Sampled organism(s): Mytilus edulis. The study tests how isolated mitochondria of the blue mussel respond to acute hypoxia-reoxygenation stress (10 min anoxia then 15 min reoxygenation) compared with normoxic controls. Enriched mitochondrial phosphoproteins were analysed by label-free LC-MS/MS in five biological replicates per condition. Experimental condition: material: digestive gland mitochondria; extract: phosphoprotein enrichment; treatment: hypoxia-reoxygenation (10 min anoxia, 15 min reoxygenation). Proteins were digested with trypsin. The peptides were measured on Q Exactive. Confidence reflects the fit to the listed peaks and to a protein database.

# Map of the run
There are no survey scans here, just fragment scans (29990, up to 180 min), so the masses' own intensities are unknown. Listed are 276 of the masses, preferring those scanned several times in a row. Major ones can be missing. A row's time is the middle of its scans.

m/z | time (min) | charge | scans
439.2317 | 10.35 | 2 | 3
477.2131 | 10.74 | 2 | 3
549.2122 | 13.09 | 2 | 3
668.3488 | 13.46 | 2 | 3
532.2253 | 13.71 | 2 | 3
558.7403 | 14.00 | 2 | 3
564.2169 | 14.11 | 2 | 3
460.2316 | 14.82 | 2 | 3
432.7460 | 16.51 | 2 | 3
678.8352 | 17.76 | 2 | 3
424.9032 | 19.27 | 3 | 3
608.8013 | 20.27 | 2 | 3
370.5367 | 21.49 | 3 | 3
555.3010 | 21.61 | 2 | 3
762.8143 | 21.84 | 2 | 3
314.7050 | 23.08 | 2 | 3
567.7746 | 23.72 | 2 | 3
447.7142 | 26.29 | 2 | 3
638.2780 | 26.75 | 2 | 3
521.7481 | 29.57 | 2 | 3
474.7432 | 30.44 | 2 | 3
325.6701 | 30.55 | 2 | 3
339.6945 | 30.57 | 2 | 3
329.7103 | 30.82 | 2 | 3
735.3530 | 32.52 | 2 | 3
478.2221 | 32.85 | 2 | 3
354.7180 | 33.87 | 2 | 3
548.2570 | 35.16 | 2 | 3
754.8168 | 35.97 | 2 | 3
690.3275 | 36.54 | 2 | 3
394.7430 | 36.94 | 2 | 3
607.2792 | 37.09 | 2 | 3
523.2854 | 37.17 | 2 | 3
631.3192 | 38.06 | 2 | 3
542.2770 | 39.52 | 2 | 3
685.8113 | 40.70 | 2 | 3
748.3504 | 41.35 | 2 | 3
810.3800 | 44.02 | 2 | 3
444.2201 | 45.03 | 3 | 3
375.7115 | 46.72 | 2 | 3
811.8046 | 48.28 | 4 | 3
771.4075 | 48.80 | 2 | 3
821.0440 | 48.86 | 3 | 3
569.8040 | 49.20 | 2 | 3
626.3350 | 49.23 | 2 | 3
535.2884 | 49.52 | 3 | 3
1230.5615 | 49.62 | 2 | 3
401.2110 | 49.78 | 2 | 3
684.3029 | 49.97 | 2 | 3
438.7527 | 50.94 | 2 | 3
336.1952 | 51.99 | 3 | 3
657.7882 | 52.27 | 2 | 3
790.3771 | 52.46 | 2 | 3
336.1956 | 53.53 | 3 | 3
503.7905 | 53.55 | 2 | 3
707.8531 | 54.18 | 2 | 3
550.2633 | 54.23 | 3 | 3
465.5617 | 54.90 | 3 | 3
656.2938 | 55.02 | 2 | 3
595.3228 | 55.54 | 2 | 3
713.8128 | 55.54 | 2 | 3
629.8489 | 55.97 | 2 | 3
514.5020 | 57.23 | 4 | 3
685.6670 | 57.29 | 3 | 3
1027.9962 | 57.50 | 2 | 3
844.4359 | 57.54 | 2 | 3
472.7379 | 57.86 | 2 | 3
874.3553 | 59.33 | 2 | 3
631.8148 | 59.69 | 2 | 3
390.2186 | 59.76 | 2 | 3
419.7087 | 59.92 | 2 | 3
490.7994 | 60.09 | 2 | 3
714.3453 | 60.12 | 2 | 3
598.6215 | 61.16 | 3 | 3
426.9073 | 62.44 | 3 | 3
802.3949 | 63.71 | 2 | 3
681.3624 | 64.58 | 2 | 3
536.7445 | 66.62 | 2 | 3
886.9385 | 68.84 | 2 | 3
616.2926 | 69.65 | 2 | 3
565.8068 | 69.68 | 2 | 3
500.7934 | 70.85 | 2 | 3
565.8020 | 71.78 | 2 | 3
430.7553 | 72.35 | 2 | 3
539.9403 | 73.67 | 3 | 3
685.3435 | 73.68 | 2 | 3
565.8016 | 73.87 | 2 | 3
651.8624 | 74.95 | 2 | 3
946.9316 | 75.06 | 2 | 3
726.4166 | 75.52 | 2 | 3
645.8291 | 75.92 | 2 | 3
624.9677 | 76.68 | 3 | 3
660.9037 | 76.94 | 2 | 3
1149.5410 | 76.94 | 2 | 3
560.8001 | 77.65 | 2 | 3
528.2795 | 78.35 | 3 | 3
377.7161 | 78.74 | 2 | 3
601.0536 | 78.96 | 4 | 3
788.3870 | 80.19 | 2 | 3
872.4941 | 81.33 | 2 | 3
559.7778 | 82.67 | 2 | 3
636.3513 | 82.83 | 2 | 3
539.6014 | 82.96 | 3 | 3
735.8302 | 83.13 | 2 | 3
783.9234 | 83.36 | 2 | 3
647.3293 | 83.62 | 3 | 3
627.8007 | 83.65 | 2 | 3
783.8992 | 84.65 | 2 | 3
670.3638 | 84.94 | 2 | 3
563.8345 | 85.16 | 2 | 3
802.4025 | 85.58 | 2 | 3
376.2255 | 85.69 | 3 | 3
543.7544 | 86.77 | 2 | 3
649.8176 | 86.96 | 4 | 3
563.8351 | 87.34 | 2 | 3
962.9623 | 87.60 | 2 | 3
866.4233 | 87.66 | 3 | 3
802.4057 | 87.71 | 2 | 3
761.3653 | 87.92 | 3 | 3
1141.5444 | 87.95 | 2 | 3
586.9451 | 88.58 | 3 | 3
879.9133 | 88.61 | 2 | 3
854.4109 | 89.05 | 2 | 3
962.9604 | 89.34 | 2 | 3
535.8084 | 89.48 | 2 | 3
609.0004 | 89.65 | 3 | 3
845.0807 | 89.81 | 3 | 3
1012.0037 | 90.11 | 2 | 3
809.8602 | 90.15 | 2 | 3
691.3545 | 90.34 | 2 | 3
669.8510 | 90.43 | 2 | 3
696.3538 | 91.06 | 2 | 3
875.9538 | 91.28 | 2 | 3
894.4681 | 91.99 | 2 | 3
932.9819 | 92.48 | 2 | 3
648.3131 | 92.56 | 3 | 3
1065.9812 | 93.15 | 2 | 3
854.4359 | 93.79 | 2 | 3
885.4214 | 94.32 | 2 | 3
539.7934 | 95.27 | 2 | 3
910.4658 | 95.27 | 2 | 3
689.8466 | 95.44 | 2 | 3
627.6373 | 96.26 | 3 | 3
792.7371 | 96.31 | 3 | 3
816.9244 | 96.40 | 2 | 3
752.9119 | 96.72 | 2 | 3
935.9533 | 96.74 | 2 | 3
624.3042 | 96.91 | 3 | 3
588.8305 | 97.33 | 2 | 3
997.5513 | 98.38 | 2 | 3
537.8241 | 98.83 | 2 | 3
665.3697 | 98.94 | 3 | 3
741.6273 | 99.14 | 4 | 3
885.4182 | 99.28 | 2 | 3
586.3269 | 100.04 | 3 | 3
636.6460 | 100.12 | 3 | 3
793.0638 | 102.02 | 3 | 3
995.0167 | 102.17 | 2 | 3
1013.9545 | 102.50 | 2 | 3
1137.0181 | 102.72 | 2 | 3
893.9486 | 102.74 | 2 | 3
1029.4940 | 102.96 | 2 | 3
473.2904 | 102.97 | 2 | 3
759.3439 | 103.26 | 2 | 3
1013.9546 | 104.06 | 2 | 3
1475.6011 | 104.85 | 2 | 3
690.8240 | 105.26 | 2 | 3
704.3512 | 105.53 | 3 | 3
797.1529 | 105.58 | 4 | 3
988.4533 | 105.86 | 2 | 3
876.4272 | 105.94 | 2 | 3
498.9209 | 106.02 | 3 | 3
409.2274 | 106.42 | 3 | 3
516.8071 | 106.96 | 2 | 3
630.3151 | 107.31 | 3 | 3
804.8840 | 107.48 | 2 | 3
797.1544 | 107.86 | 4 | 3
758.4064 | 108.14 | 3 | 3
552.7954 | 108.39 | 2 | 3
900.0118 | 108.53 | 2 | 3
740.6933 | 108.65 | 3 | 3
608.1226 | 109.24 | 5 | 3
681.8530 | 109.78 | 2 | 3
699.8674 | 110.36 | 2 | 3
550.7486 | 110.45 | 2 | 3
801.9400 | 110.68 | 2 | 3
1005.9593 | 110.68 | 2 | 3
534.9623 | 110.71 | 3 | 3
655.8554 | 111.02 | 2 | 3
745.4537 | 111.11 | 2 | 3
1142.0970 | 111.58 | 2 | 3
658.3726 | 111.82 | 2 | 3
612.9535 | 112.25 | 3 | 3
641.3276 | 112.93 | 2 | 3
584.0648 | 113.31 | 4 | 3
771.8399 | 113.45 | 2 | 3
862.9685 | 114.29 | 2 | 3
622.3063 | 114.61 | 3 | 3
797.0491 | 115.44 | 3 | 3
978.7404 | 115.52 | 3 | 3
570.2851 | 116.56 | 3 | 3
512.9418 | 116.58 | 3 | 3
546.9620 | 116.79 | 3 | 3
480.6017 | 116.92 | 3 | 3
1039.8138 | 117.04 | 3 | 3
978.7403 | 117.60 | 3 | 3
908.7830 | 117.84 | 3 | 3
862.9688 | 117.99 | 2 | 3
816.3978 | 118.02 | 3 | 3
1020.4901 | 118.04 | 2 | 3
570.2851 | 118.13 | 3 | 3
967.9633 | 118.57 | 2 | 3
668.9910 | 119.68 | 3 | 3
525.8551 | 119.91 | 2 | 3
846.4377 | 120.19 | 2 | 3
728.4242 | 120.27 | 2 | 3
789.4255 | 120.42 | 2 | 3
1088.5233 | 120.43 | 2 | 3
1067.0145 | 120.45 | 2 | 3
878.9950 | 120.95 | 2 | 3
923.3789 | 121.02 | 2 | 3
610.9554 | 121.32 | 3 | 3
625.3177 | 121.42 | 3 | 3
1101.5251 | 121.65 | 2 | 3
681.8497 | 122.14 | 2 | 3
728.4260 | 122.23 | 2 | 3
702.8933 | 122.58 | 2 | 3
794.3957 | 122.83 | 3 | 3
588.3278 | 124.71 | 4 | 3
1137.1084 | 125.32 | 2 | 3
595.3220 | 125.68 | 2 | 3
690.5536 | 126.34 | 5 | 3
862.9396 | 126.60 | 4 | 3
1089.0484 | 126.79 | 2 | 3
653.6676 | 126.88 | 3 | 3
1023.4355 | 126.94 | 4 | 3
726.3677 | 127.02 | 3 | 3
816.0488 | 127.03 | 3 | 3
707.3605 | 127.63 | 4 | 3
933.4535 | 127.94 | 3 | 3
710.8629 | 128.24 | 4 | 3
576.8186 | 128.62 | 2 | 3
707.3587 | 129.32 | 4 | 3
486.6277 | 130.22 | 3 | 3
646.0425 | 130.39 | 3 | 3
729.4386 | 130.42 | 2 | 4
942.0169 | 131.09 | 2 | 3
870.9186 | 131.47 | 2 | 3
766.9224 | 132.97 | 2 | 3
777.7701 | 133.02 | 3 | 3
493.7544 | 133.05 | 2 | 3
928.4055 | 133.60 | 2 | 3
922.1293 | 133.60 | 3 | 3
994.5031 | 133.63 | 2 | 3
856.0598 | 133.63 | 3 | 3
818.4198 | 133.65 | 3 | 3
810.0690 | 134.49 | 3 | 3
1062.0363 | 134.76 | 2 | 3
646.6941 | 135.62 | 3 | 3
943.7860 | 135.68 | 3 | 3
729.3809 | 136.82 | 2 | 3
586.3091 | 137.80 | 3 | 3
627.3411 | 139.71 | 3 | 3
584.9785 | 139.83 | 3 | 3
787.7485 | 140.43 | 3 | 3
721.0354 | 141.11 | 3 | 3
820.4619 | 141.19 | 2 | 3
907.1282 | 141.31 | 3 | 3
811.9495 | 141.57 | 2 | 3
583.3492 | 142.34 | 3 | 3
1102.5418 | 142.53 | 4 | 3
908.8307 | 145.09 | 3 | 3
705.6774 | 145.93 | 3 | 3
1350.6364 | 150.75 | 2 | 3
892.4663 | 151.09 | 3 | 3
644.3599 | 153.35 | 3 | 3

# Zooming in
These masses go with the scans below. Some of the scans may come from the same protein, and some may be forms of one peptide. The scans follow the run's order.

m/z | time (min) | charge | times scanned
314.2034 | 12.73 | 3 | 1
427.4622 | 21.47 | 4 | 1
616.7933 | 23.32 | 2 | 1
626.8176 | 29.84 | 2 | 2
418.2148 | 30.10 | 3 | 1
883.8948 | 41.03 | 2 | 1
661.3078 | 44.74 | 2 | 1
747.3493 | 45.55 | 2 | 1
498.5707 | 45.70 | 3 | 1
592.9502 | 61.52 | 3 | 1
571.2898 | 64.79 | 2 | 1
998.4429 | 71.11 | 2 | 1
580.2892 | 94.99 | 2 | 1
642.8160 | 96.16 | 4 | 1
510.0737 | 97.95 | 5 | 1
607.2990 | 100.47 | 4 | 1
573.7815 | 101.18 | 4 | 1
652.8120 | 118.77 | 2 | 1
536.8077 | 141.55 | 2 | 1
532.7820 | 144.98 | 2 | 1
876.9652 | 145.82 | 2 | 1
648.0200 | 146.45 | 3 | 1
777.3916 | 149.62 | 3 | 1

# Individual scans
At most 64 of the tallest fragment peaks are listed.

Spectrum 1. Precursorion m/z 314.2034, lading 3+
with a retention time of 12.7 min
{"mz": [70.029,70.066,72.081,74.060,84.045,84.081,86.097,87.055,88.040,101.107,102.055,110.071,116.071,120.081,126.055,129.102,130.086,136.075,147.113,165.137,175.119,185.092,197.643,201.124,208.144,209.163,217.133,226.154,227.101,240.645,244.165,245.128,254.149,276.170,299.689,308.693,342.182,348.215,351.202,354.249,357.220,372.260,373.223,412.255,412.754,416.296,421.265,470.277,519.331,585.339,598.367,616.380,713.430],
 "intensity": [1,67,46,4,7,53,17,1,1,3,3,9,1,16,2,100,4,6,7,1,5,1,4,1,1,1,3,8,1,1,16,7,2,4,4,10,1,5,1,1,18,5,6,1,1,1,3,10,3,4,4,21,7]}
Sequences that fit:
#1 VKPPFKPK 99%
From: Protein kinase C (MEDL_35234, A0A8S3SYU1)
Labelled peaks: y1 +K 147.113; y1^2 74.060; y2 +P 244.165; y3 +K 372.260; y4 +F 519.331; y5 +P 616.380; y5^2 308.693; y6 +P 713.430; y6^2 357.220; y7^2 +K 421.265; y1-H2O 129.102; y1-NH3 130.086; y2-H2O 226.154; y3-H2O 354.249; y7-NH3^2 412.754; b5-H2O^2 276.170; int(PF-CO) 217.133; int(PF) 245.128; int(PPF) 342.182; int(PFK) 373.223; int(KPPF) 470.277; immonium P 70.066; immonium V 72.081; immonium K-NH3 84.081; immonium K 101.107; immonium F 120.081

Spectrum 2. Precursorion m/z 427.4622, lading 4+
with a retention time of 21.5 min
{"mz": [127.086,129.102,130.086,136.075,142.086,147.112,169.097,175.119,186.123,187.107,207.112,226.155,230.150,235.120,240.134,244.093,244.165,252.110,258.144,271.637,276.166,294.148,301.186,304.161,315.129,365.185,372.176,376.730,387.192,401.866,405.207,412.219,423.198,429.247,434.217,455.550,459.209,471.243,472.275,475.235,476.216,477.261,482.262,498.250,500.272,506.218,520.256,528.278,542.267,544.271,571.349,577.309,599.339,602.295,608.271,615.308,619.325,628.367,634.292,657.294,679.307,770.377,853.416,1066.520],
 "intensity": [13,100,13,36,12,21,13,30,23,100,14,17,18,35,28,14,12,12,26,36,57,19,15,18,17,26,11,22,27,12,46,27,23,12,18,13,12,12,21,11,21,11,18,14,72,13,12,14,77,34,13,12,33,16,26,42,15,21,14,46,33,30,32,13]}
Sequences that fit:
#1 DVKPHNVM(+15.99)IDHETR 99%
From: non-specific serine/threonine protein kinase (MEDL_64038, A0A8S3VCH1)
Labelled peaks: y1 +R 175.119; y2 +T 276.166; y3 +E 405.207; y4 +H 542.267; y4^2 271.637; y5 +D 657.294; y6 +I 770.377; y7^2 +M(+15.99) 459.209; y10^2 +HNV 634.292; y10^3 423.198; y11^3 +P 455.550; y12^3 +K 498.250; b5 577.309; y7-CH4SO 853.416; y9-CH4SO 1066.520; y10-CH4SO^2 602.295; a2 187.107

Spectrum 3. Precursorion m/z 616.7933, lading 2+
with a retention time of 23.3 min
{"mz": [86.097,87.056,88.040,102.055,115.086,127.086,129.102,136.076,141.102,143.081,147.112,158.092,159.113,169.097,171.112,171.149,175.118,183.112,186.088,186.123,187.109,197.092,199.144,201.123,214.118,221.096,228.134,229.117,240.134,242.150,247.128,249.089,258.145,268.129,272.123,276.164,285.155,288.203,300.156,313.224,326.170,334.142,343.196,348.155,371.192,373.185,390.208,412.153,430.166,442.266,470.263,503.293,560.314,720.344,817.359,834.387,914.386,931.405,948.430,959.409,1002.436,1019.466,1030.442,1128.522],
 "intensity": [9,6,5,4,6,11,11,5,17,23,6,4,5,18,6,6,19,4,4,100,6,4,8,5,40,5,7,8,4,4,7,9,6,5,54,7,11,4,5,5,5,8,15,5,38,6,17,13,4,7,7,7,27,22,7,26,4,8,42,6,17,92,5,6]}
Sequences that fit:
#1 NVANNC(+57.02)GINTR 99%
From: Protein kinase C (MEDL_35234, A0A8S3SYU1)
Labelled peaks: y1 +R 175.118; y2 +T 276.164; y3 +N 390.208; y4 +I 503.293; y5 +G 560.314; y6 +C(+57.02) 720.344; y7 +N 834.387; y8 +N 948.430; y9 +A 1019.466; b2 +NV 214.118; b3 +A 285.155; y1-NH3 158.092; y3-NH3 373.185; y7-NH3 817.359; y8-NH3 931.405; y9-NH3 1002.436; b2-NH3 197.092; b3-NH3 268.129; a1 87.056; a2 186.123; int(VA) 171.112; int(AN) 186.088; int(IN) 228.134; immonium L/I 86.097

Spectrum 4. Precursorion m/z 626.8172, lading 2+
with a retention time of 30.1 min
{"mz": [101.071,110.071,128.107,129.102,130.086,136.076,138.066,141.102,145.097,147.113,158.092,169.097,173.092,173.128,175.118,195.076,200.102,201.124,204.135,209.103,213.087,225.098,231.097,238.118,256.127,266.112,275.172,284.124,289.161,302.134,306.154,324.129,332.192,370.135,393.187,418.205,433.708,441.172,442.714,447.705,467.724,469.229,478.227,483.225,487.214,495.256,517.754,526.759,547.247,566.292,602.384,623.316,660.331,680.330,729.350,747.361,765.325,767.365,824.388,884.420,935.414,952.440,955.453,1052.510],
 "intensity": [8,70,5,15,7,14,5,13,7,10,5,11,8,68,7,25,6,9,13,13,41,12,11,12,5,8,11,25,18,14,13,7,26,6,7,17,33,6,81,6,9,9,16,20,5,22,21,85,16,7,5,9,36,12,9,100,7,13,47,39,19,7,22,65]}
Sequences that fit:
#1 SIPAHSLEEGGR 99%
From: Uncharacterized protein (MEDL_12583, A0A8S3QXK3)
Labelled peaks: y1 +R 175.118; y3 +GG 289.161; y4 +E 418.205; y5 +E 547.247; y6 +L 660.331; y7 +S 747.361; y8 +H 884.420; y8^2 442.714; y9 +A 955.453; y9^2 478.227; y10 +P 1052.510; y10^2 526.759; b2 +SI 201.124; y1-NH3 158.092; y7-H2O 729.350; y8-H2O^2 433.708; y9-H2O^2 469.229; y10-H2O^2 517.754; a2 173.128; int(PA-CO) 141.102; int(PA) 169.097; int(AH) 209.103; int(HS) 225.098; int(PAH) 306.154; int(PAHS) 393.187; immonium H 110.071

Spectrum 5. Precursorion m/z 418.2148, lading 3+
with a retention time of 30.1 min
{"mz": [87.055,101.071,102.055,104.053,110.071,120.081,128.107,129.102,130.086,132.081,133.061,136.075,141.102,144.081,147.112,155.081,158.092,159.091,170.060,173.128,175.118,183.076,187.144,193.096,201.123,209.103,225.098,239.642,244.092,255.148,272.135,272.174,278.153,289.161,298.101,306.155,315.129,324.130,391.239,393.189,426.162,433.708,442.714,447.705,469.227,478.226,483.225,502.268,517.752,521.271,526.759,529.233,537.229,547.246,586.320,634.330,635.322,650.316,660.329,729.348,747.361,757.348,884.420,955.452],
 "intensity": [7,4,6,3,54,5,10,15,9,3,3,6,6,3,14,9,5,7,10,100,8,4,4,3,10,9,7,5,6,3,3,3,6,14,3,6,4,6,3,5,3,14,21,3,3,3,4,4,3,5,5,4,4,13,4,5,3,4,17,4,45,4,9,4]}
The same neutral mass as scan 4, at another charge and at about the same time. The peaks in common include scan 4's y3, y5, y6, y7, y8, y8^2, y9 and y10^2.
Sequences that fit:
#1 SIPAHSLEEGGR 99%
From: Uncharacterized protein (MEDL_12583, A0A8S3QXK3)
Labelled peaks: y1 +R 175.118; y3 +GG 289.161; y5 +EE 547.246; y6 +L 660.329; y7 +S 747.361; y8 +H 884.420; y8^2 442.714; y9 +A 955.452; y10^2 +P 526.759; b2 +SI 201.123; y1-NH3 158.092; y3-NH3 272.135; y5-H2O 529.233; y7-H2O 729.348; y8-H2O^2 433.708; y9-H2O^2 469.227; y10-H2O^2 517.752; a2 173.128; int(AH) 209.103; int(HS) 225.098; int(EGG) 244.092; int(PAH) 306.155; int(PAHS) 393.189; immonium E 102.055; immonium H 110.071

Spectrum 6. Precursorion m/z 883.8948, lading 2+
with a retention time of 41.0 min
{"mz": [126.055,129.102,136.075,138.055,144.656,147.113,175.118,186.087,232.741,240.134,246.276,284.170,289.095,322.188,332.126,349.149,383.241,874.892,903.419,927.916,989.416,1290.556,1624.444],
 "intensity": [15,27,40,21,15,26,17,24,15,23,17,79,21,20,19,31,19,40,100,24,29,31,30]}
Sequences that fit:
#1 QGYQC(+57.02)QVC(+57.02)TC(+57.02)VVHK 99%
From: Protein kinase C (MEDL_35234, A0A8S3SYU1)
Labelled peaks: y1 +K 147.113; y2 +H 284.170; y3 +V 383.241; y7 903.419; y10 +C(+57.02)QV 1290.556; b2 +QG 186.087; b3 +Y 349.149; y1-H2O 129.102; b3-NH3 332.126; p-H2O^2 874.892; int(QC(+57.02)) 289.095; immonium Y 136.075

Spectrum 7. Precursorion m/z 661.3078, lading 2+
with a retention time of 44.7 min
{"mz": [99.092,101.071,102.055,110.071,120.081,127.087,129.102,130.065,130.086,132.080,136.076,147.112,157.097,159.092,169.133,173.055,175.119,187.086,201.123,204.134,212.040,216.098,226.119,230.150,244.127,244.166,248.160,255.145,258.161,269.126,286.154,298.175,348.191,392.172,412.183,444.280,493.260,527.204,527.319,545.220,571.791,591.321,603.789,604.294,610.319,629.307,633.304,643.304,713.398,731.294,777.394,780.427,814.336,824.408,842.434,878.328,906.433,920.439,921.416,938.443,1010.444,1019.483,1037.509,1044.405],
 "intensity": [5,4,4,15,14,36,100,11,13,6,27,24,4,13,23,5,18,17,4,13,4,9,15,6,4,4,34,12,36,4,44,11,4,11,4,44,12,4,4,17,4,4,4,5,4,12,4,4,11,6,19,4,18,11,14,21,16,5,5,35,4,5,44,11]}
Sequences that fit:
#1 DGDKEWM(+15.99)PVTK 99%
From: Small ribosomal subunit protein uS5 (MEDL_48894, A0A8S3TRQ2)
Labelled peaks: y1 +K 147.112; y2 +T 248.160; y4 +PV 444.280; y5 +M(+15.99) 591.321; y6 +W 777.394; y7 +E 906.433; y10^2 +GDK 603.789; b2 +DG 173.055; b5 +DKE 545.220; b6 +W 731.294; b7 +M(+15.99) 878.328; y1-H2O 129.102; y1-NH3 130.086; y2-H2O 230.150; y5-CH4SO 527.319; y6-CH4SO 713.398; y7-CH4SO 842.434; y10-CH4SO^2 571.791; b5-H2O 527.204; b7-CH4SO 814.336; p-CH4SO^2 629.307; int(PVT) 298.175; immonium E 102.055; immonium W 159.092; y10^2 iso1 604.294

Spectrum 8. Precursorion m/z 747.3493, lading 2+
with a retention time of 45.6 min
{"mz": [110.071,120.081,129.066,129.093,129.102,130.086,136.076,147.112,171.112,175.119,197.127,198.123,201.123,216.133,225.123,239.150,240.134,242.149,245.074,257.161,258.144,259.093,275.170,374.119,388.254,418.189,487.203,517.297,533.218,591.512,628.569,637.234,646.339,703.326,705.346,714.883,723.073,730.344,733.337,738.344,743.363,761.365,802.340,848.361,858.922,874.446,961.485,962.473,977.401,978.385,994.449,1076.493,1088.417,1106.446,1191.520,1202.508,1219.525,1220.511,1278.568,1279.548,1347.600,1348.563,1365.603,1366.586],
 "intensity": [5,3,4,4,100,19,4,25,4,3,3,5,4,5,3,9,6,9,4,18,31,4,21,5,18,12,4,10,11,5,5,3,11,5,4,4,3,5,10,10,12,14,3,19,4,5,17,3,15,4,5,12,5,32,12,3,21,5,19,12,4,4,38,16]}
Sequences that fit:
#1 KSSDDSLDEELQK 99%
From: Uncharacterized protein (MEDL_12583, A0A8S3QXK3)
Labelled peaks: y1 +K 147.112; y2 +Q 275.170; y3 +L 388.254; y4 +E 517.297; y5 +E 646.339; y6 +D 761.365; y7 +L 874.446; y8 +S 961.485; y9 +D 1076.493; y10 +D 1191.520; y11 +S 1278.568; y12 +S 1365.603; b2 +KS 216.133; b4 +SD 418.189; b5 +D 533.218; b7 +SL 733.337; b8 +D 848.361; b9 +E 977.401; b10 +E 1106.446; b11 +L 1219.525; b12 +Q 1347.600; y1-H2O 129.102; y1-NH3 130.086; y2-H2O 257.161; y2-NH3 258.144; y6-H2O 743.363; y12-NH3 1348.563; b2-H2O 198.123; b11-NH3 1202.508; p-H2O^2 738.344; int(SL) 201.123; int(LQ) 242.149; int(DE) 245.074; int(EE) 259.093; int(DEE) 374.119; int(LDEE) 487.203

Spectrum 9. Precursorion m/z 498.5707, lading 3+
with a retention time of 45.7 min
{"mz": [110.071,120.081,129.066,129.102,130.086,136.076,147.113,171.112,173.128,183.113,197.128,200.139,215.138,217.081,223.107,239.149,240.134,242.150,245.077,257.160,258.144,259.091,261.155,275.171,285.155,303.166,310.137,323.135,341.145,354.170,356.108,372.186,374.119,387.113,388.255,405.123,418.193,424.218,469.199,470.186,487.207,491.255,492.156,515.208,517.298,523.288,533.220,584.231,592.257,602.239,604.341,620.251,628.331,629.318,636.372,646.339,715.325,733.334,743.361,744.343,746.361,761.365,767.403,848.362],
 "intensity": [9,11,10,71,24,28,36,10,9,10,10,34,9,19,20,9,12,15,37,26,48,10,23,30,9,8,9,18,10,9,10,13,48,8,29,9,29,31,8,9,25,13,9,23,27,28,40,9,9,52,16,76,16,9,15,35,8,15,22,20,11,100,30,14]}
Same neutral mass as scan 8, at another charge and at about the same time. The peaks in common include scan 8's b7, b8, y1, y2, y3, y4, y5 and y6.
Sequences that fit:
#1 KSSDDSLDEELQK 99%
From: Uncharacterized protein (MEDL_12583, A0A8S3QXK3)
Labelled peaks: y1 +K 147.113; y2 +Q 275.171; y3 +L 388.255; y4 +E 517.298; y5 +E 646.339; y6 +D 761.365; b3 +KSS 303.166; b4 +D 418.193; b5 +D 533.220; b6 +S 620.251; b7 +L 733.334; b8 +D 848.362; y1-H2O 129.102; y1-NH3 130.086; y2-H2O 257.160; y2-NH3 258.144; y5-H2O 628.331; y5-NH3 629.318; y6-H2O 743.361; y6-NH3 744.343; y6-H2O^2 372.186; b3-H2O 285.155; b5-H2O 515.208; b6-H2O 602.239; b7-H2O 715.325; a6 592.257; int(DE-CO) 217.081; int(LQ) 242.150; int(DE) 245.077; int(EE) 259.091; int(DEE-H2O) 356.108; int(DEE) 374.119; int(SSDD) 405.123

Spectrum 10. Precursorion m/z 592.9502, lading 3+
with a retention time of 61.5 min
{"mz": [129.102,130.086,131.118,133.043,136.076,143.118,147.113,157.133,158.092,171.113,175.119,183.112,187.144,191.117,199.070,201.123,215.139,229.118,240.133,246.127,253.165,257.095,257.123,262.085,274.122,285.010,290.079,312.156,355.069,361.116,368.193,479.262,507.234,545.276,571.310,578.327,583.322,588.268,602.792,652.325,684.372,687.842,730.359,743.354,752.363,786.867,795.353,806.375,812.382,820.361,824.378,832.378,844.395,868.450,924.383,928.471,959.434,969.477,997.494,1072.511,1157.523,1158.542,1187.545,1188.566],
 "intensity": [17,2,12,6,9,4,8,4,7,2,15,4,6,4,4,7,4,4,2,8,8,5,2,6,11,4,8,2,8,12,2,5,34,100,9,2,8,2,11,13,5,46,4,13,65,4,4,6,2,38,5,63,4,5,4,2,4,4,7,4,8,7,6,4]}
Sequences that fit:
#1 IC(+57.02)EAVDLRPTDC(+57.02)ATR 99%
From: Protein kinase C (MEDL_35234, A0A8S3SYU1)
Labelled peaks: y1 +R 175.119; y4 +C(+57.02)AT 507.234; y7 +PTD 820.361; y9^2 +LR 545.276; y10^2 +D 602.792; y11^2 +V 652.325; y12^2 +A 687.842; y13^2 +E 752.363; y14^2 +C(+57.02) 832.378; b2 +IC(+57.02) 274.122; y1-NH3 158.092; y8-NH3 959.434; y9-NH3 1072.511; y10-NH3 1187.545; y13-H2O^2 743.354; a2 246.127; int(AV-CO) 143.118; int(AV) 171.113; int(DL-CO) 201.123; int(DL) 229.118; int(C(+57.02)E-CO) 262.085; int(C(+57.02)E) 290.079; int(C(+57.02)EA) 361.116; immonium C(cam) 133.043

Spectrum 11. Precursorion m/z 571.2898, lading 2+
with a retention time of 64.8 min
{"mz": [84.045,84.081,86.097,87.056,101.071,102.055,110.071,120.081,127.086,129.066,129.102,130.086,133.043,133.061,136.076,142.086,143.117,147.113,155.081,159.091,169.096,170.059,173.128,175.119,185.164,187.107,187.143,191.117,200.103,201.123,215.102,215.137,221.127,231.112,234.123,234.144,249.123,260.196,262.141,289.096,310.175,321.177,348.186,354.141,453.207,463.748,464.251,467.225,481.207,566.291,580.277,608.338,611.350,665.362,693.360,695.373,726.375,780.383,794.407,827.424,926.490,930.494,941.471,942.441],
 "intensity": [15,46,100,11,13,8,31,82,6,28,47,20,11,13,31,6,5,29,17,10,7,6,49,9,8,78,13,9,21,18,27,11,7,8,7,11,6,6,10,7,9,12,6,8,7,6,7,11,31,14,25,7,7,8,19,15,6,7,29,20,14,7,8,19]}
Sequences that fit:
#1 AGAFTLVC(+57.02)SSK with an M+1 precursor 99%
From: Aspartate aminotransferase (MEDL_18267, A0A8S3R3X9)
Labelled peaks: y1 +K 147.113; y2 +S 234.144; y3 +S 321.177; y4 +C(+57.02) 481.207; y5 +V 580.277; y6 +L 693.360; y7 +T 794.407; y8 +F 941.471; b2 +AG 129.066; b3 +A 200.103; y1-H2O 129.102; y1-NH3 130.086; a2 101.071; immonium K-NH3 84.081; immonium L/I 86.097; immonium F 120.081; immonium C(cam) 133.043

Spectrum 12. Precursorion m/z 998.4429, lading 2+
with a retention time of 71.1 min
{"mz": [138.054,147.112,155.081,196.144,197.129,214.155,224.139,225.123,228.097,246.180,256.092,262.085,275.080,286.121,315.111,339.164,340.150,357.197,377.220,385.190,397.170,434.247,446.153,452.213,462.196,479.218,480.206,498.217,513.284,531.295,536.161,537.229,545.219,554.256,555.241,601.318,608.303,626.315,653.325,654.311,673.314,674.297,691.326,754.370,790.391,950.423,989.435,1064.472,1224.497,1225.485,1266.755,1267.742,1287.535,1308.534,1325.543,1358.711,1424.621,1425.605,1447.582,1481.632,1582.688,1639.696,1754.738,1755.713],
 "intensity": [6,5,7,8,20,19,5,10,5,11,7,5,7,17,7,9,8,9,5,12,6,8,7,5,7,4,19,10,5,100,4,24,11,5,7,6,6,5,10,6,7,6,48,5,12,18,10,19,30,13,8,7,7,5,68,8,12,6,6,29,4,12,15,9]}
Sequences that fit:
#1 QLDGTGVTC(+57.02)NC(+57.02)VC(+57.02)PGMVK 99%
From: Uncharacterized protein (MEDL_12583, A0A8S3QXK3)
Labelled peaks: y1 +K 147.112; y2 +V 246.180; y3 +M 377.220; y4 +G 434.247; y5 +P 531.295; y6 +C(+57.02) 691.326; y7 +V 790.391; y8 +C(+57.02) 950.423; y9 +N 1064.472; y10 +C(+57.02) 1224.497; y11 +T 1325.543; y12 +V 1424.621; y13 +G 1481.632; y14 +T 1582.688; y15 +G 1639.696; y16 +D 1754.738; y6-NH3 674.297; b2-H2O 224.139; b2-NH3 225.123; b3-H2O 339.164; b3-NH3 340.150; b4-NH3 397.170; b5-NH3 498.217; b6-H2O 554.256; b6-NH3 555.241; b7-H2O 653.325; b7-NH3 654.311; b8-H2O 754.370; b12-H2O 1287.535; b13-H2O 1447.582; a2 214.155; p-H2O^2 989.435; int(PG) 155.081; int(TC(+57.02)) 262.085; int(C(+57.02)N) 275.080; int(PGM) 286.121; int(C(+57.02)PG) 315.111; int(PGMV) 385.190; int(C(+57.02)PGM) 446.153; int(TC(+57.02)NC(+57.02)) 536.161

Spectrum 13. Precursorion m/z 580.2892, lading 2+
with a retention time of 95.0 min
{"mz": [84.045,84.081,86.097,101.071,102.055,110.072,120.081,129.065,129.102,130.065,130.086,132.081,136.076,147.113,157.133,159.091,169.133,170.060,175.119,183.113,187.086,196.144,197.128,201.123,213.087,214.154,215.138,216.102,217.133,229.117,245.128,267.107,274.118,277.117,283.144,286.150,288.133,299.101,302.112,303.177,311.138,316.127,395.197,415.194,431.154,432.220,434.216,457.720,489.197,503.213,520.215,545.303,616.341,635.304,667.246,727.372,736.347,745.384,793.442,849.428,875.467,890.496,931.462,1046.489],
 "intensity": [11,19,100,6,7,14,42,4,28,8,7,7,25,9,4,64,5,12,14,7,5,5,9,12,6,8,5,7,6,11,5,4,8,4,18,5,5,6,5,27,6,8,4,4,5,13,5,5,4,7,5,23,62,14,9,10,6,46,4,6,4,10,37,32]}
Sequences that fit:
#1 IDWEALEQR 99%
From: Protein kinase C (MEDL_35234, A0A8S3SYU1)
Labelled peaks: y1 +R 175.119; y2 +Q 303.177; y3 +E 432.220; y4 +L 545.303; y5 +A 616.341; y6 +E 745.384; y7 +W 931.462; y8 +D 1046.489; b2 +ID 229.117; b3 +W 415.194; y2-NH3 286.150; y6-H2O 727.372; y7-NH3^2 457.720; a2 201.123; int(DW-CO) 274.118; int(WE-CO) 288.133; int(DW) 302.112; int(WE) 316.127; int(DWE) 431.154; immonium E-H2O 84.045; immonium L/I 86.097; immonium Q 101.071; immonium E 102.055; immonium W 159.091

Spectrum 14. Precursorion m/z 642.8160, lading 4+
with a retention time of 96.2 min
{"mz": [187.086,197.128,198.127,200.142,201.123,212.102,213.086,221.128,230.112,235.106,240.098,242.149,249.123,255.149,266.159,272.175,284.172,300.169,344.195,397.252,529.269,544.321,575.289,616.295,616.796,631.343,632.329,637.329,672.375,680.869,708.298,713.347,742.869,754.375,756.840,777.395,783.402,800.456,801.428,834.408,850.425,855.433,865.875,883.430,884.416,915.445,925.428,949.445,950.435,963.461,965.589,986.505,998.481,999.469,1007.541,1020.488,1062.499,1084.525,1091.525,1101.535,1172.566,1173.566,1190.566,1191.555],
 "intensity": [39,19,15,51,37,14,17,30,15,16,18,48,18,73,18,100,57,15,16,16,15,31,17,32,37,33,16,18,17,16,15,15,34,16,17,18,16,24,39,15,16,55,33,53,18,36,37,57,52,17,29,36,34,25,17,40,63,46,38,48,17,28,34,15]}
Sequences that fit:
#1 WLLQGHGQAAADFADGQEQFIHK with an M+1 precursor 90%
From: Delta-1-pyrroline-5-carboxylate synthase (MEDL_37784, A0A8S3T1Z1)
Labelled peaks: y2 +HK 284.172; y3 +I 397.252; y4 +F 544.321; y5 +Q 672.375; y6 +E 801.428; y8 +GQ 986.505; y9 +D 1101.535; y10 +A 1172.566; b2 +WL 300.169; y2-H2O 266.159; y6-H2O 783.402; y9-NH3 1084.525; b12-NH3^2 616.295; a2 272.175; b12-NH3^2 iso1 616.796; y10 iso1 1173.566

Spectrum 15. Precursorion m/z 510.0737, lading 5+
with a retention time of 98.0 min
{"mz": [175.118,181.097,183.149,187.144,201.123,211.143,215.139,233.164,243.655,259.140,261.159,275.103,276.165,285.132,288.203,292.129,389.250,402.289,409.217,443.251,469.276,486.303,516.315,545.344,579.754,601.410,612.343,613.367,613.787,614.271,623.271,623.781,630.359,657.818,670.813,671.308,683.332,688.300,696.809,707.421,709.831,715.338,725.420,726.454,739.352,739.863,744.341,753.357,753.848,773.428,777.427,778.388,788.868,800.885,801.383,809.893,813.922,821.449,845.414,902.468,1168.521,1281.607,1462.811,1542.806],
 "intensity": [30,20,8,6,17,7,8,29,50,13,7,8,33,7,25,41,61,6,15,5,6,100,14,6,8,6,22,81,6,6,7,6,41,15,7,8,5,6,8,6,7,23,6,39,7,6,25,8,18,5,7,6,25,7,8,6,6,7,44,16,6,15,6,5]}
Sequences that fit:
#1 IFDSGNHM(+15.99)HLIHSLALLGSPLTR with an M+1 precursor 95%
From: Transmembrane protein 256 homolog (MEDL_62972, A0A8S3V4L4)
Labelled peaks: y1 +R 175.118; y2 +T 276.165; y3 +L 389.250; y4 +P 486.303; y4^2 243.655; y6 +GS 630.359; b2 +IF 261.159; b10 1168.521; b11 +I 1281.607; b12^2 +H 709.831; b13^2 +S 753.357; b14^2 +L 809.893; b15^2 +A 845.414; y2-NH3 259.140; y4-NH3 469.276; y6-H2O 612.343; y7-H2O 725.420; b13-H2O^2 744.341; b14-H2O^2 800.885; b14-NH3^2 801.383; a2 233.164; int(PL-CO) 183.149; int(LT-CO) 187.144; int(SL) 201.123; int(PL) 211.143; int(LT) 215.139; int(HSLA) 409.217

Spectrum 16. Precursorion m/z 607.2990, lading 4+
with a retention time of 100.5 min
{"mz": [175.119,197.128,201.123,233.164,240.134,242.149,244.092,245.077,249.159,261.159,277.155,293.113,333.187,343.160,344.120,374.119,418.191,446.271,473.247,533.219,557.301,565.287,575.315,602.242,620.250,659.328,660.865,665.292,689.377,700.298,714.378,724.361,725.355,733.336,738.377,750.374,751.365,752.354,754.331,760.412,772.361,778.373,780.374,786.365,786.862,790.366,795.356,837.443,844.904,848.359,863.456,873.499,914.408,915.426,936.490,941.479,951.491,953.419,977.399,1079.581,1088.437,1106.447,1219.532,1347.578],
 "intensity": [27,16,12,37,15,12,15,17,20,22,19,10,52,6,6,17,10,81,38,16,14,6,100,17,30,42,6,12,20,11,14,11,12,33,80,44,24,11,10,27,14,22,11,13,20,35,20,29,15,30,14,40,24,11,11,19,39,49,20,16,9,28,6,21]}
Relative to scan 9, the neutral mass is about 932.48 Da heavier. Shared peaks include scan 9's b4, b5, b6, b7 and b8. Moved by the same mass: that scan's y1 to 1079.581 (y9 here).
Sequences that fit:
#1 KSSDDSLDEELQKNVYELSAR 99%
From: Uncharacterized protein (MEDL_12583, A0A8S3QXK3)
Labelled peaks: y1 +R 175.119; y3 +SA 333.187; y4 +L 446.271; y5 +E 575.315; y6 +Y 738.377; y7 +V 837.443; y8 +N 951.491; y9 +K 1079.581; y11^2 +LQ 660.865; y14^3 +DEE 565.287; b4 418.191; b5 +D 533.219; b6 +S 620.250; b7 +L 733.336; b8 +D 848.359; b9 +E 977.399; b10 +E 1106.447; b11 +L 1219.532; b12 +Q 1347.578; b15^2 +KNV 844.904; b20^3 751.365; y5-H2O 557.301; b6-H2O 602.242; b10-H2O 1088.437; b12-H2O^2 665.292; b14-H2O^2 786.365; b14-NH3^2 786.862; int(SL) 201.123; int(LQ) 242.149; int(DE) 245.077; int(YE) 293.113; int(DEE) 374.119

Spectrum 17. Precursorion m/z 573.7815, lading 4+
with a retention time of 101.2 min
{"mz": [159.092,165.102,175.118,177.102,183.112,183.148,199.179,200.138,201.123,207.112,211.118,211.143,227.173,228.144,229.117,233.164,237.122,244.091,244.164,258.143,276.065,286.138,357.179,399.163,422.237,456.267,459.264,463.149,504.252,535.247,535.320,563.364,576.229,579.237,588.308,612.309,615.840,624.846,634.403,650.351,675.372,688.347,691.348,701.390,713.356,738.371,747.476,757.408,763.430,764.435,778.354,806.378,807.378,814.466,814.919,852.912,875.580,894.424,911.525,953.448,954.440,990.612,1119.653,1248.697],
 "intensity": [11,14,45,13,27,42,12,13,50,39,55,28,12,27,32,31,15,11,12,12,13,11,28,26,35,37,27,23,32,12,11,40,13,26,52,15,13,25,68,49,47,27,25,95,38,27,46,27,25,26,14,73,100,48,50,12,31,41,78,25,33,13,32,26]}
Sequences that fit:
#1 LDGAFC(+57.02)DYTEEDKLAFLKR with an M+1 precursor 99%
From: Udp (MEDL_37939, A0A8S3SUU6)
Labelled peaks: y1 +R 175.118; y4 +FLK 563.364; y5 +A 634.403; y6 +L 747.476; y7 +K 875.580; y8 +D 990.612; y9 +E 1119.653; y10 +E 1248.697; y10^2 624.846; y11^2 +T 675.372; y14^2 +C(+57.02)DY 894.424; y17^3 +GAF 688.347; b2 +LD 229.117; b3 +G 286.138; b4 +A 357.179; b5 +F 504.252; y3-NH3^2 200.138; y10-H2O^2 615.840; a2 201.123; a3 258.143; int(DGA) 244.091

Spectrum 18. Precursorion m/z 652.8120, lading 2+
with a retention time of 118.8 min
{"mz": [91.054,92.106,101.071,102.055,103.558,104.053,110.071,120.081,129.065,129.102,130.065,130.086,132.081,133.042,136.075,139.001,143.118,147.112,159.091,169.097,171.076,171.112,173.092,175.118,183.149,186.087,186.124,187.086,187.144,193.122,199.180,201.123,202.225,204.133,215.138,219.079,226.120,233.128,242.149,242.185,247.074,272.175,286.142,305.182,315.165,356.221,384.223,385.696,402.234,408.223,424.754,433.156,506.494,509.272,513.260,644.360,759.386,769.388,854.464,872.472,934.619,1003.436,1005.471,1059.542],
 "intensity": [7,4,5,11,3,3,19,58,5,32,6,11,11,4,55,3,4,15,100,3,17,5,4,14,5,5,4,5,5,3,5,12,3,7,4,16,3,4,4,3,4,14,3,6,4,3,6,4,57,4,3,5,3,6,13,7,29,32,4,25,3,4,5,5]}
Sequences that fit:
#1 DMWIDLEPTGK 99%
From: Protein kinase C (MEDL_35234, A0A8S3SYU1)
Labelled peaks: y1 +K 147.112; y2 +G 204.133; y3 +T 305.182; y4 +P 402.234; y6 +LE 644.360; y7 +D 759.386; y8 +I 872.472; b2 +DM 247.074; b3 +W 433.156; y1-H2O 129.102; y1-NH3 130.086; y2-H2O 186.124; y4-H2O 384.223; y5-H2O 513.260; y8-H2O 854.464; a2 219.079; immonium E 102.055; immonium M 104.053; immonium W 159.091

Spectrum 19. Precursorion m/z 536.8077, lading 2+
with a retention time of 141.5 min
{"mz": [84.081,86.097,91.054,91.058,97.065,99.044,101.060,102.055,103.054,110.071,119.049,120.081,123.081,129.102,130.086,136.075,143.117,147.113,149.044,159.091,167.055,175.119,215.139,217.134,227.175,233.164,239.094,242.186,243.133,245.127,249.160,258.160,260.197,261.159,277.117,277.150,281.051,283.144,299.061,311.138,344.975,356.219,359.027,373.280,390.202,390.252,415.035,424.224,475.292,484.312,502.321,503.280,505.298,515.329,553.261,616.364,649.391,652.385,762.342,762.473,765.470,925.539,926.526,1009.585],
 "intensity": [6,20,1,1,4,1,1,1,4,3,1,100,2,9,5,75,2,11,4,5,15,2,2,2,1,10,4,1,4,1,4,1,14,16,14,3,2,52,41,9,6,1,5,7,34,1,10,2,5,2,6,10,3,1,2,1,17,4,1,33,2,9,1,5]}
Sequences that fit:
#1 FYLFELLK 99%
From: non-specific serine/threonine protein kinase (MEDL_64038, A0A8S3VCH1)
Labelled peaks: y1 +K 147.113; y2 +L 260.197; y3 +L 373.280; y4 +E 502.321; y5 +F 649.391; y6 +L 762.473; y7 +Y 925.539; b2 +FY 311.138; b3 +L 424.224; y1-H2O 129.102; y1-NH3 130.086; y2-H2O 242.186; y4-H2O 484.312; a2 283.144; int(EL-CO) 215.139; int(LL) 227.175; int(LF-CO) 233.164; int(EL) 243.133; int(LF) 261.159; int(FE) 277.117; int(ELL) 356.219; int(LFE) 390.202; int(YLFE) 553.261; immonium K-NH3 84.081; immonium L/I 86.097; immonium E 102.055; immonium F 120.081; immonium Y 136.075

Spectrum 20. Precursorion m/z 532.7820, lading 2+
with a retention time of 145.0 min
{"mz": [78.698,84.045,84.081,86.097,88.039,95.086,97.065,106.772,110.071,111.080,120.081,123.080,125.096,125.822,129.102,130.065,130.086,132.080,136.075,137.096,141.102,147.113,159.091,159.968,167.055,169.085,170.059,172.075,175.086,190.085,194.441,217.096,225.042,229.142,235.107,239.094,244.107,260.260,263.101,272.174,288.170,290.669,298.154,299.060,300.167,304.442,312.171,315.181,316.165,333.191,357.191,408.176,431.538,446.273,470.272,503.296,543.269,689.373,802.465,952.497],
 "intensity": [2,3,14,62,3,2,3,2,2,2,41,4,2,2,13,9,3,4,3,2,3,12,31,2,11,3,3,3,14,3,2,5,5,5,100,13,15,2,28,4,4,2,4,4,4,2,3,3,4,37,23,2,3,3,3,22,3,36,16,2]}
Sequences that fit:
#1 DFIWGLWK 99%
From: Protein kinase C (MEDL_35234, A0A8S3SYU1)
Labelled peaks: y1 +K 147.113; y2 +W 333.191; y3 +L 446.273; y4 +G 503.296; y5 +W 689.373; y6 +I 802.465; b2 +DF 263.101; y1-H2O 129.102; y1-NH3 130.086; y2-H2O 315.181; y2-NH3 316.165; a1 88.039; a2 235.107; int(WG) 244.107; int(IW-CO) 272.174; int(IW) 300.167; int(IWG) 357.191; int(IWGL) 470.272; int(WGLW) 543.269; immonium K-NH3 84.081; immonium L/I 86.097; immonium F 120.081; immonium W 159.091

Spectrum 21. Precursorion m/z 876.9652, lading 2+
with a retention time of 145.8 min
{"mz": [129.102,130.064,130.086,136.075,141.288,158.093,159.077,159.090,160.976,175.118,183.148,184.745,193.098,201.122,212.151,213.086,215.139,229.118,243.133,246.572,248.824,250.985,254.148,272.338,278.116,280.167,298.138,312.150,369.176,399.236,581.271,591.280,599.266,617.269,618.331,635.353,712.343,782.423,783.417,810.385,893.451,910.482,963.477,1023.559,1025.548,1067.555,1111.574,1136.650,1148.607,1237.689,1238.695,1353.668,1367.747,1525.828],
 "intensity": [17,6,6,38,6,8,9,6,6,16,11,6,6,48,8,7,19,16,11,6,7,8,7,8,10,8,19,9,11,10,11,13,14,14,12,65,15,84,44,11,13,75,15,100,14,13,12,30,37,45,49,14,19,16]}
Sequences that fit:
#1 DLSAETLLQFPSIYR 99%
From: Phospholipid-transporting ATPase (MEDL_37285, A0A8S3SR72)
Labelled peaks: y1 +R 175.118; y5 635.353; y6 +F 782.423; y7 +Q 910.482; y8 +L 1023.559; y9 +L 1136.650; y10 +T 1237.689; b2 +DL 229.118; b6 617.269; y1-NH3 158.093; y5-NH3 618.331; y7-NH3 893.451; b3-H2O 298.138; b4-H2O 369.176; b6-H2O 599.266; b7-H2O 712.343; a2 201.122; int(SA) 159.077; int(TL) 215.139; immonium Y 136.075; y10 iso1 1238.695

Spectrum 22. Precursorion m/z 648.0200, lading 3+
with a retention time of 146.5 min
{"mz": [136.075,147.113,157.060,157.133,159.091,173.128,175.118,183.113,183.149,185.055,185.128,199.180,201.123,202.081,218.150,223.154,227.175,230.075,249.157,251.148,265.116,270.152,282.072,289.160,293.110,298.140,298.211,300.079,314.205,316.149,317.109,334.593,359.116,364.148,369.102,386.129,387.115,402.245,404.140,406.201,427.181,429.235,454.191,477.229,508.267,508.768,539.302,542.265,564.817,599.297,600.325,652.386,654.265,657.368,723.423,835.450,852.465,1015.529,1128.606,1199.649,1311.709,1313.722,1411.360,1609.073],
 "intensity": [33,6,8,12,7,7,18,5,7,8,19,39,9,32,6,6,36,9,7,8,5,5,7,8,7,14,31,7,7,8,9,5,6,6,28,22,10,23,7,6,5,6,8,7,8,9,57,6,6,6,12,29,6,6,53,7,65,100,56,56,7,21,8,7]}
Sequences that fit:
#1 SNDSILLALYEAIHLNR 99%
From: Armadillo-like helical domain-containing protein 3 (MEDL_52237, A0A8S3UBR2)
Labelled peaks: y1 +R 175.118; y2 +N 289.160; y3 +L 402.245; y4 +H 539.302; y4^2 270.152; y5 +I 652.386; y6 +A 723.423; y7 +E 852.465; y8 +Y 1015.529; y8^2 508.267; y9 +L 1128.606; y10 +A 1199.649; y10^2 600.325; b2 +SN 202.081; b3 +D 317.109; b4 +S 404.140; b2-NH3 185.055; b3-NH3 300.079; b4-H2O 386.129; b4-NH3 387.115; int(LA-CO) 157.133; int(SI-CO) 173.128; int(SI-H2O) 183.113; int(LA) 185.128; int(IL-CO) 199.180; int(SI) 201.123; int(IH-CO) 223.154; int(IL) 227.175; int(ND) 230.075; int(IH) 251.148; int(YE-CO) 265.116; int(YE) 293.110; int(DSI-H2O) 298.140; int(LLA) 298.211; int(SIL) 314.205; int(DSI) 316.149; int(YEA) 364.148; int(DSIL) 429.235; int(ALYE) 477.229; immonium Y 136.075; y8^2 iso1 508.768

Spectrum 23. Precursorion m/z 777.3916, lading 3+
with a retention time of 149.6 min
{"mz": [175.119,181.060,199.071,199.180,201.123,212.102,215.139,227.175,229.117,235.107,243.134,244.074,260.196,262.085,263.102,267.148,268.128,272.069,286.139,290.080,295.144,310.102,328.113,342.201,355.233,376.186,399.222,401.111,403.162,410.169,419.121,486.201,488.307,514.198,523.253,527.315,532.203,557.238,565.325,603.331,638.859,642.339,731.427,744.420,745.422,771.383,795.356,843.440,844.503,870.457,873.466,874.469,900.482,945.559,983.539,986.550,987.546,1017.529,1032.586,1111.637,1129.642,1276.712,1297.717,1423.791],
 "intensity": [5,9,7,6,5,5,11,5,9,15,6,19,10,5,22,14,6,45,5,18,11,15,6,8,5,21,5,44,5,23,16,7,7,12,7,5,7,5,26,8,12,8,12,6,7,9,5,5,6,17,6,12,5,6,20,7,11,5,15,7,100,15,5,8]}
Sequences that fit:
#1 EC(+57.02)EIIDFFFPSTLKDEVLK 99%
From: Small ribosomal subunit protein uS5 (MEDL_48894, A0A8S3TRQ2)
Labelled peaks: y2 +LK 260.196; y4 +EV 488.307; y5 +D 603.331; y6 +K 731.427; y8 +TL 945.559; y9 +S 1032.586; y10 +P 1129.642; y10^2 565.325; y11 +F 1276.712; y11^2 638.859; y12 +F 1423.791; y14^2 +DF 843.440; b2 +EC(+57.02) 290.080; b3 +E 419.121; b4 +I 532.203; y10-H2O 1111.637; b2-H2O 272.069; b3-H2O 401.111; b4-H2O 514.198; a2 262.085; p-H2O^3 771.383; int(ID-CO) 201.123; int(TL) 215.139; int(ID) 229.117; int(DF-CO) 235.107; int(EI) 243.134; int(DF) 263.102; int(FF-CO) 267.148; int(PST-H2O) 268.128; int(PST) 286.139; int(FF) 295.144; int(IID) 342.201; int(IDF) 376.186; int(PSTL) 399.222; int(C(+57.02)EI) 403.162; int(DFF) 410.169; int(IDFF) 523.253; int(PSTLK) 527.315; int(DFFF) 557.238; int(PSTLKD) 642.339
Probable co-eluting peptide: LLQILESAYPNVLEVEDLIR [z=3] - y1 175.119; b2 227.175; b3 355.233; y6 744.420; y7 873.466; y8 986.550

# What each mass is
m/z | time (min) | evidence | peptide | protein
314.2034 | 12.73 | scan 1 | VKPPFKPK | Protein kinase C (A0A8S3SYU1)
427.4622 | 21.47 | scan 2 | DVKPHNVM(+15.99)IDHETR | non-specific serine/threonine protein kinase (A0A8S3VCH1)
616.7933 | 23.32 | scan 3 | NVANNC(+57.02)GINTR | Protein kinase C (A0A8S3SYU1)
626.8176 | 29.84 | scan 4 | SIPAHSLEEGGR | Uncharacterized protein (A0A8S3QXK3)
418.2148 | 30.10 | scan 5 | SIPAHSLEEGGR | Uncharacterized protein (A0A8S3QXK3)
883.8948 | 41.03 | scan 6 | QGYQC(+57.02)QVC(+57.02)TC(+57.02)VVHK | Protein kinase C (A0A8S3SYU1)
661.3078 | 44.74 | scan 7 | DGDKEWM(+15.99)PVTK | Small ribosomal subunit protein uS5 (A0A8S3TRQ2)
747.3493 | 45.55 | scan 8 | KSSDDSLDEELQK | Uncharacterized protein (A0A8S3QXK3)
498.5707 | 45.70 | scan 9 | KSSDDSLDEELQK | Uncharacterized protein (A0A8S3QXK3)
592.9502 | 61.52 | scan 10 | IC(+57.02)EAVDLRPTDC(+57.02)ATR | Protein kinase C (A0A8S3SYU1)
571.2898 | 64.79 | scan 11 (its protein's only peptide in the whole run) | AGAFTLVC(+57.02)SSK with an M+1 precursor | Aspartate aminotransferase (A0A8S3R3X9) (rests on one peptide)
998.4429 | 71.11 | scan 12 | QLDGTGVTC(+57.02)NC(+57.02)VC(+57.02)PGMVK | Uncharacterized protein (A0A8S3QXK3)
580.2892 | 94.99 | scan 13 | IDWEALEQR | Protein kinase C (A0A8S3SYU1)
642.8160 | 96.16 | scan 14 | WLLQGHGQAAADFADGQEQFIHK with an M+1 precursor | Delta-1-pyrroline-5-carboxylate synthase (A0A8S3T1Z1)
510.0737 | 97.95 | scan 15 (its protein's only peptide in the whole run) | IFDSGNHM(+15.99)HLIHSLALLGSPLTR with an M+1 precursor | Transmembrane protein 256 homolog (A0A8S3V4L4) (rests on one peptide)
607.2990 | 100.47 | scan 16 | KSSDDSLDEELQKNVYELSAR | Uncharacterized protein (A0A8S3QXK3)
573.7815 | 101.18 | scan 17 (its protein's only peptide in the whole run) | LDGAFC(+57.02)DYTEEDKLAFLKR with an M+1 precursor | Udp (A0A8S3SUU6) (rests on one peptide)
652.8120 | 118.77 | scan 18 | DMWIDLEPTGK | Protein kinase C (A0A8S3SYU1)
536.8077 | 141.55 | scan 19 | FYLFELLK | non-specific serine/threonine protein kinase (A0A8S3VCH1)
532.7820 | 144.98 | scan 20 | DFIWGLWK | Protein kinase C (A0A8S3SYU1)
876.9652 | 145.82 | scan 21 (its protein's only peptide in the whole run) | DLSAETLLQFPSIYR | Phospholipid-transporting ATPase (A0A8S3SR72) (rests on one peptide)
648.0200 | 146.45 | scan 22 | SNDSILLALYEAIHLNR | Armadillo-like helical domain-containing protein 3 (A0A8S3UBR2)
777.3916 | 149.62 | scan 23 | EC(+57.02)EIIDFFFPSTLKDEVLK | Small ribosomal subunit protein uS5 (A0A8S3TRQ2)

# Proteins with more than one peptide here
- Scans 1, 3, 6, 10, 13, 18 and 20: 7 peptides of Protein kinase C (MEDL_35234, A0A8S3SYU1). These scans cover residues 12-26, 112-122, 190-211, 296-306, 638-646 and 648-655 of its 712 residues.
- Scans 2 and 19: 2 peptides of non-specific serine/threonine protein kinase (MEDL_64038, A0A8S3VCH1). These scans cover residues 133-140 and 154-167 of its 388 residues.
- Scans 4, 5, 8, 9, 12 and 16: 4 peptides of Uncharacterized protein (MEDL_12583, A0A8S3QXK3). These scans cover residues 209-226, 256-267 and 293-313 of its 446 residues.
- Scans 7 and 23: 2 peptides of Small ribosomal subunit protein uS5 (MEDL_48894, A0A8S3TRQ2). These scans cover residues 52-62 and 87-105 of its 240 residues.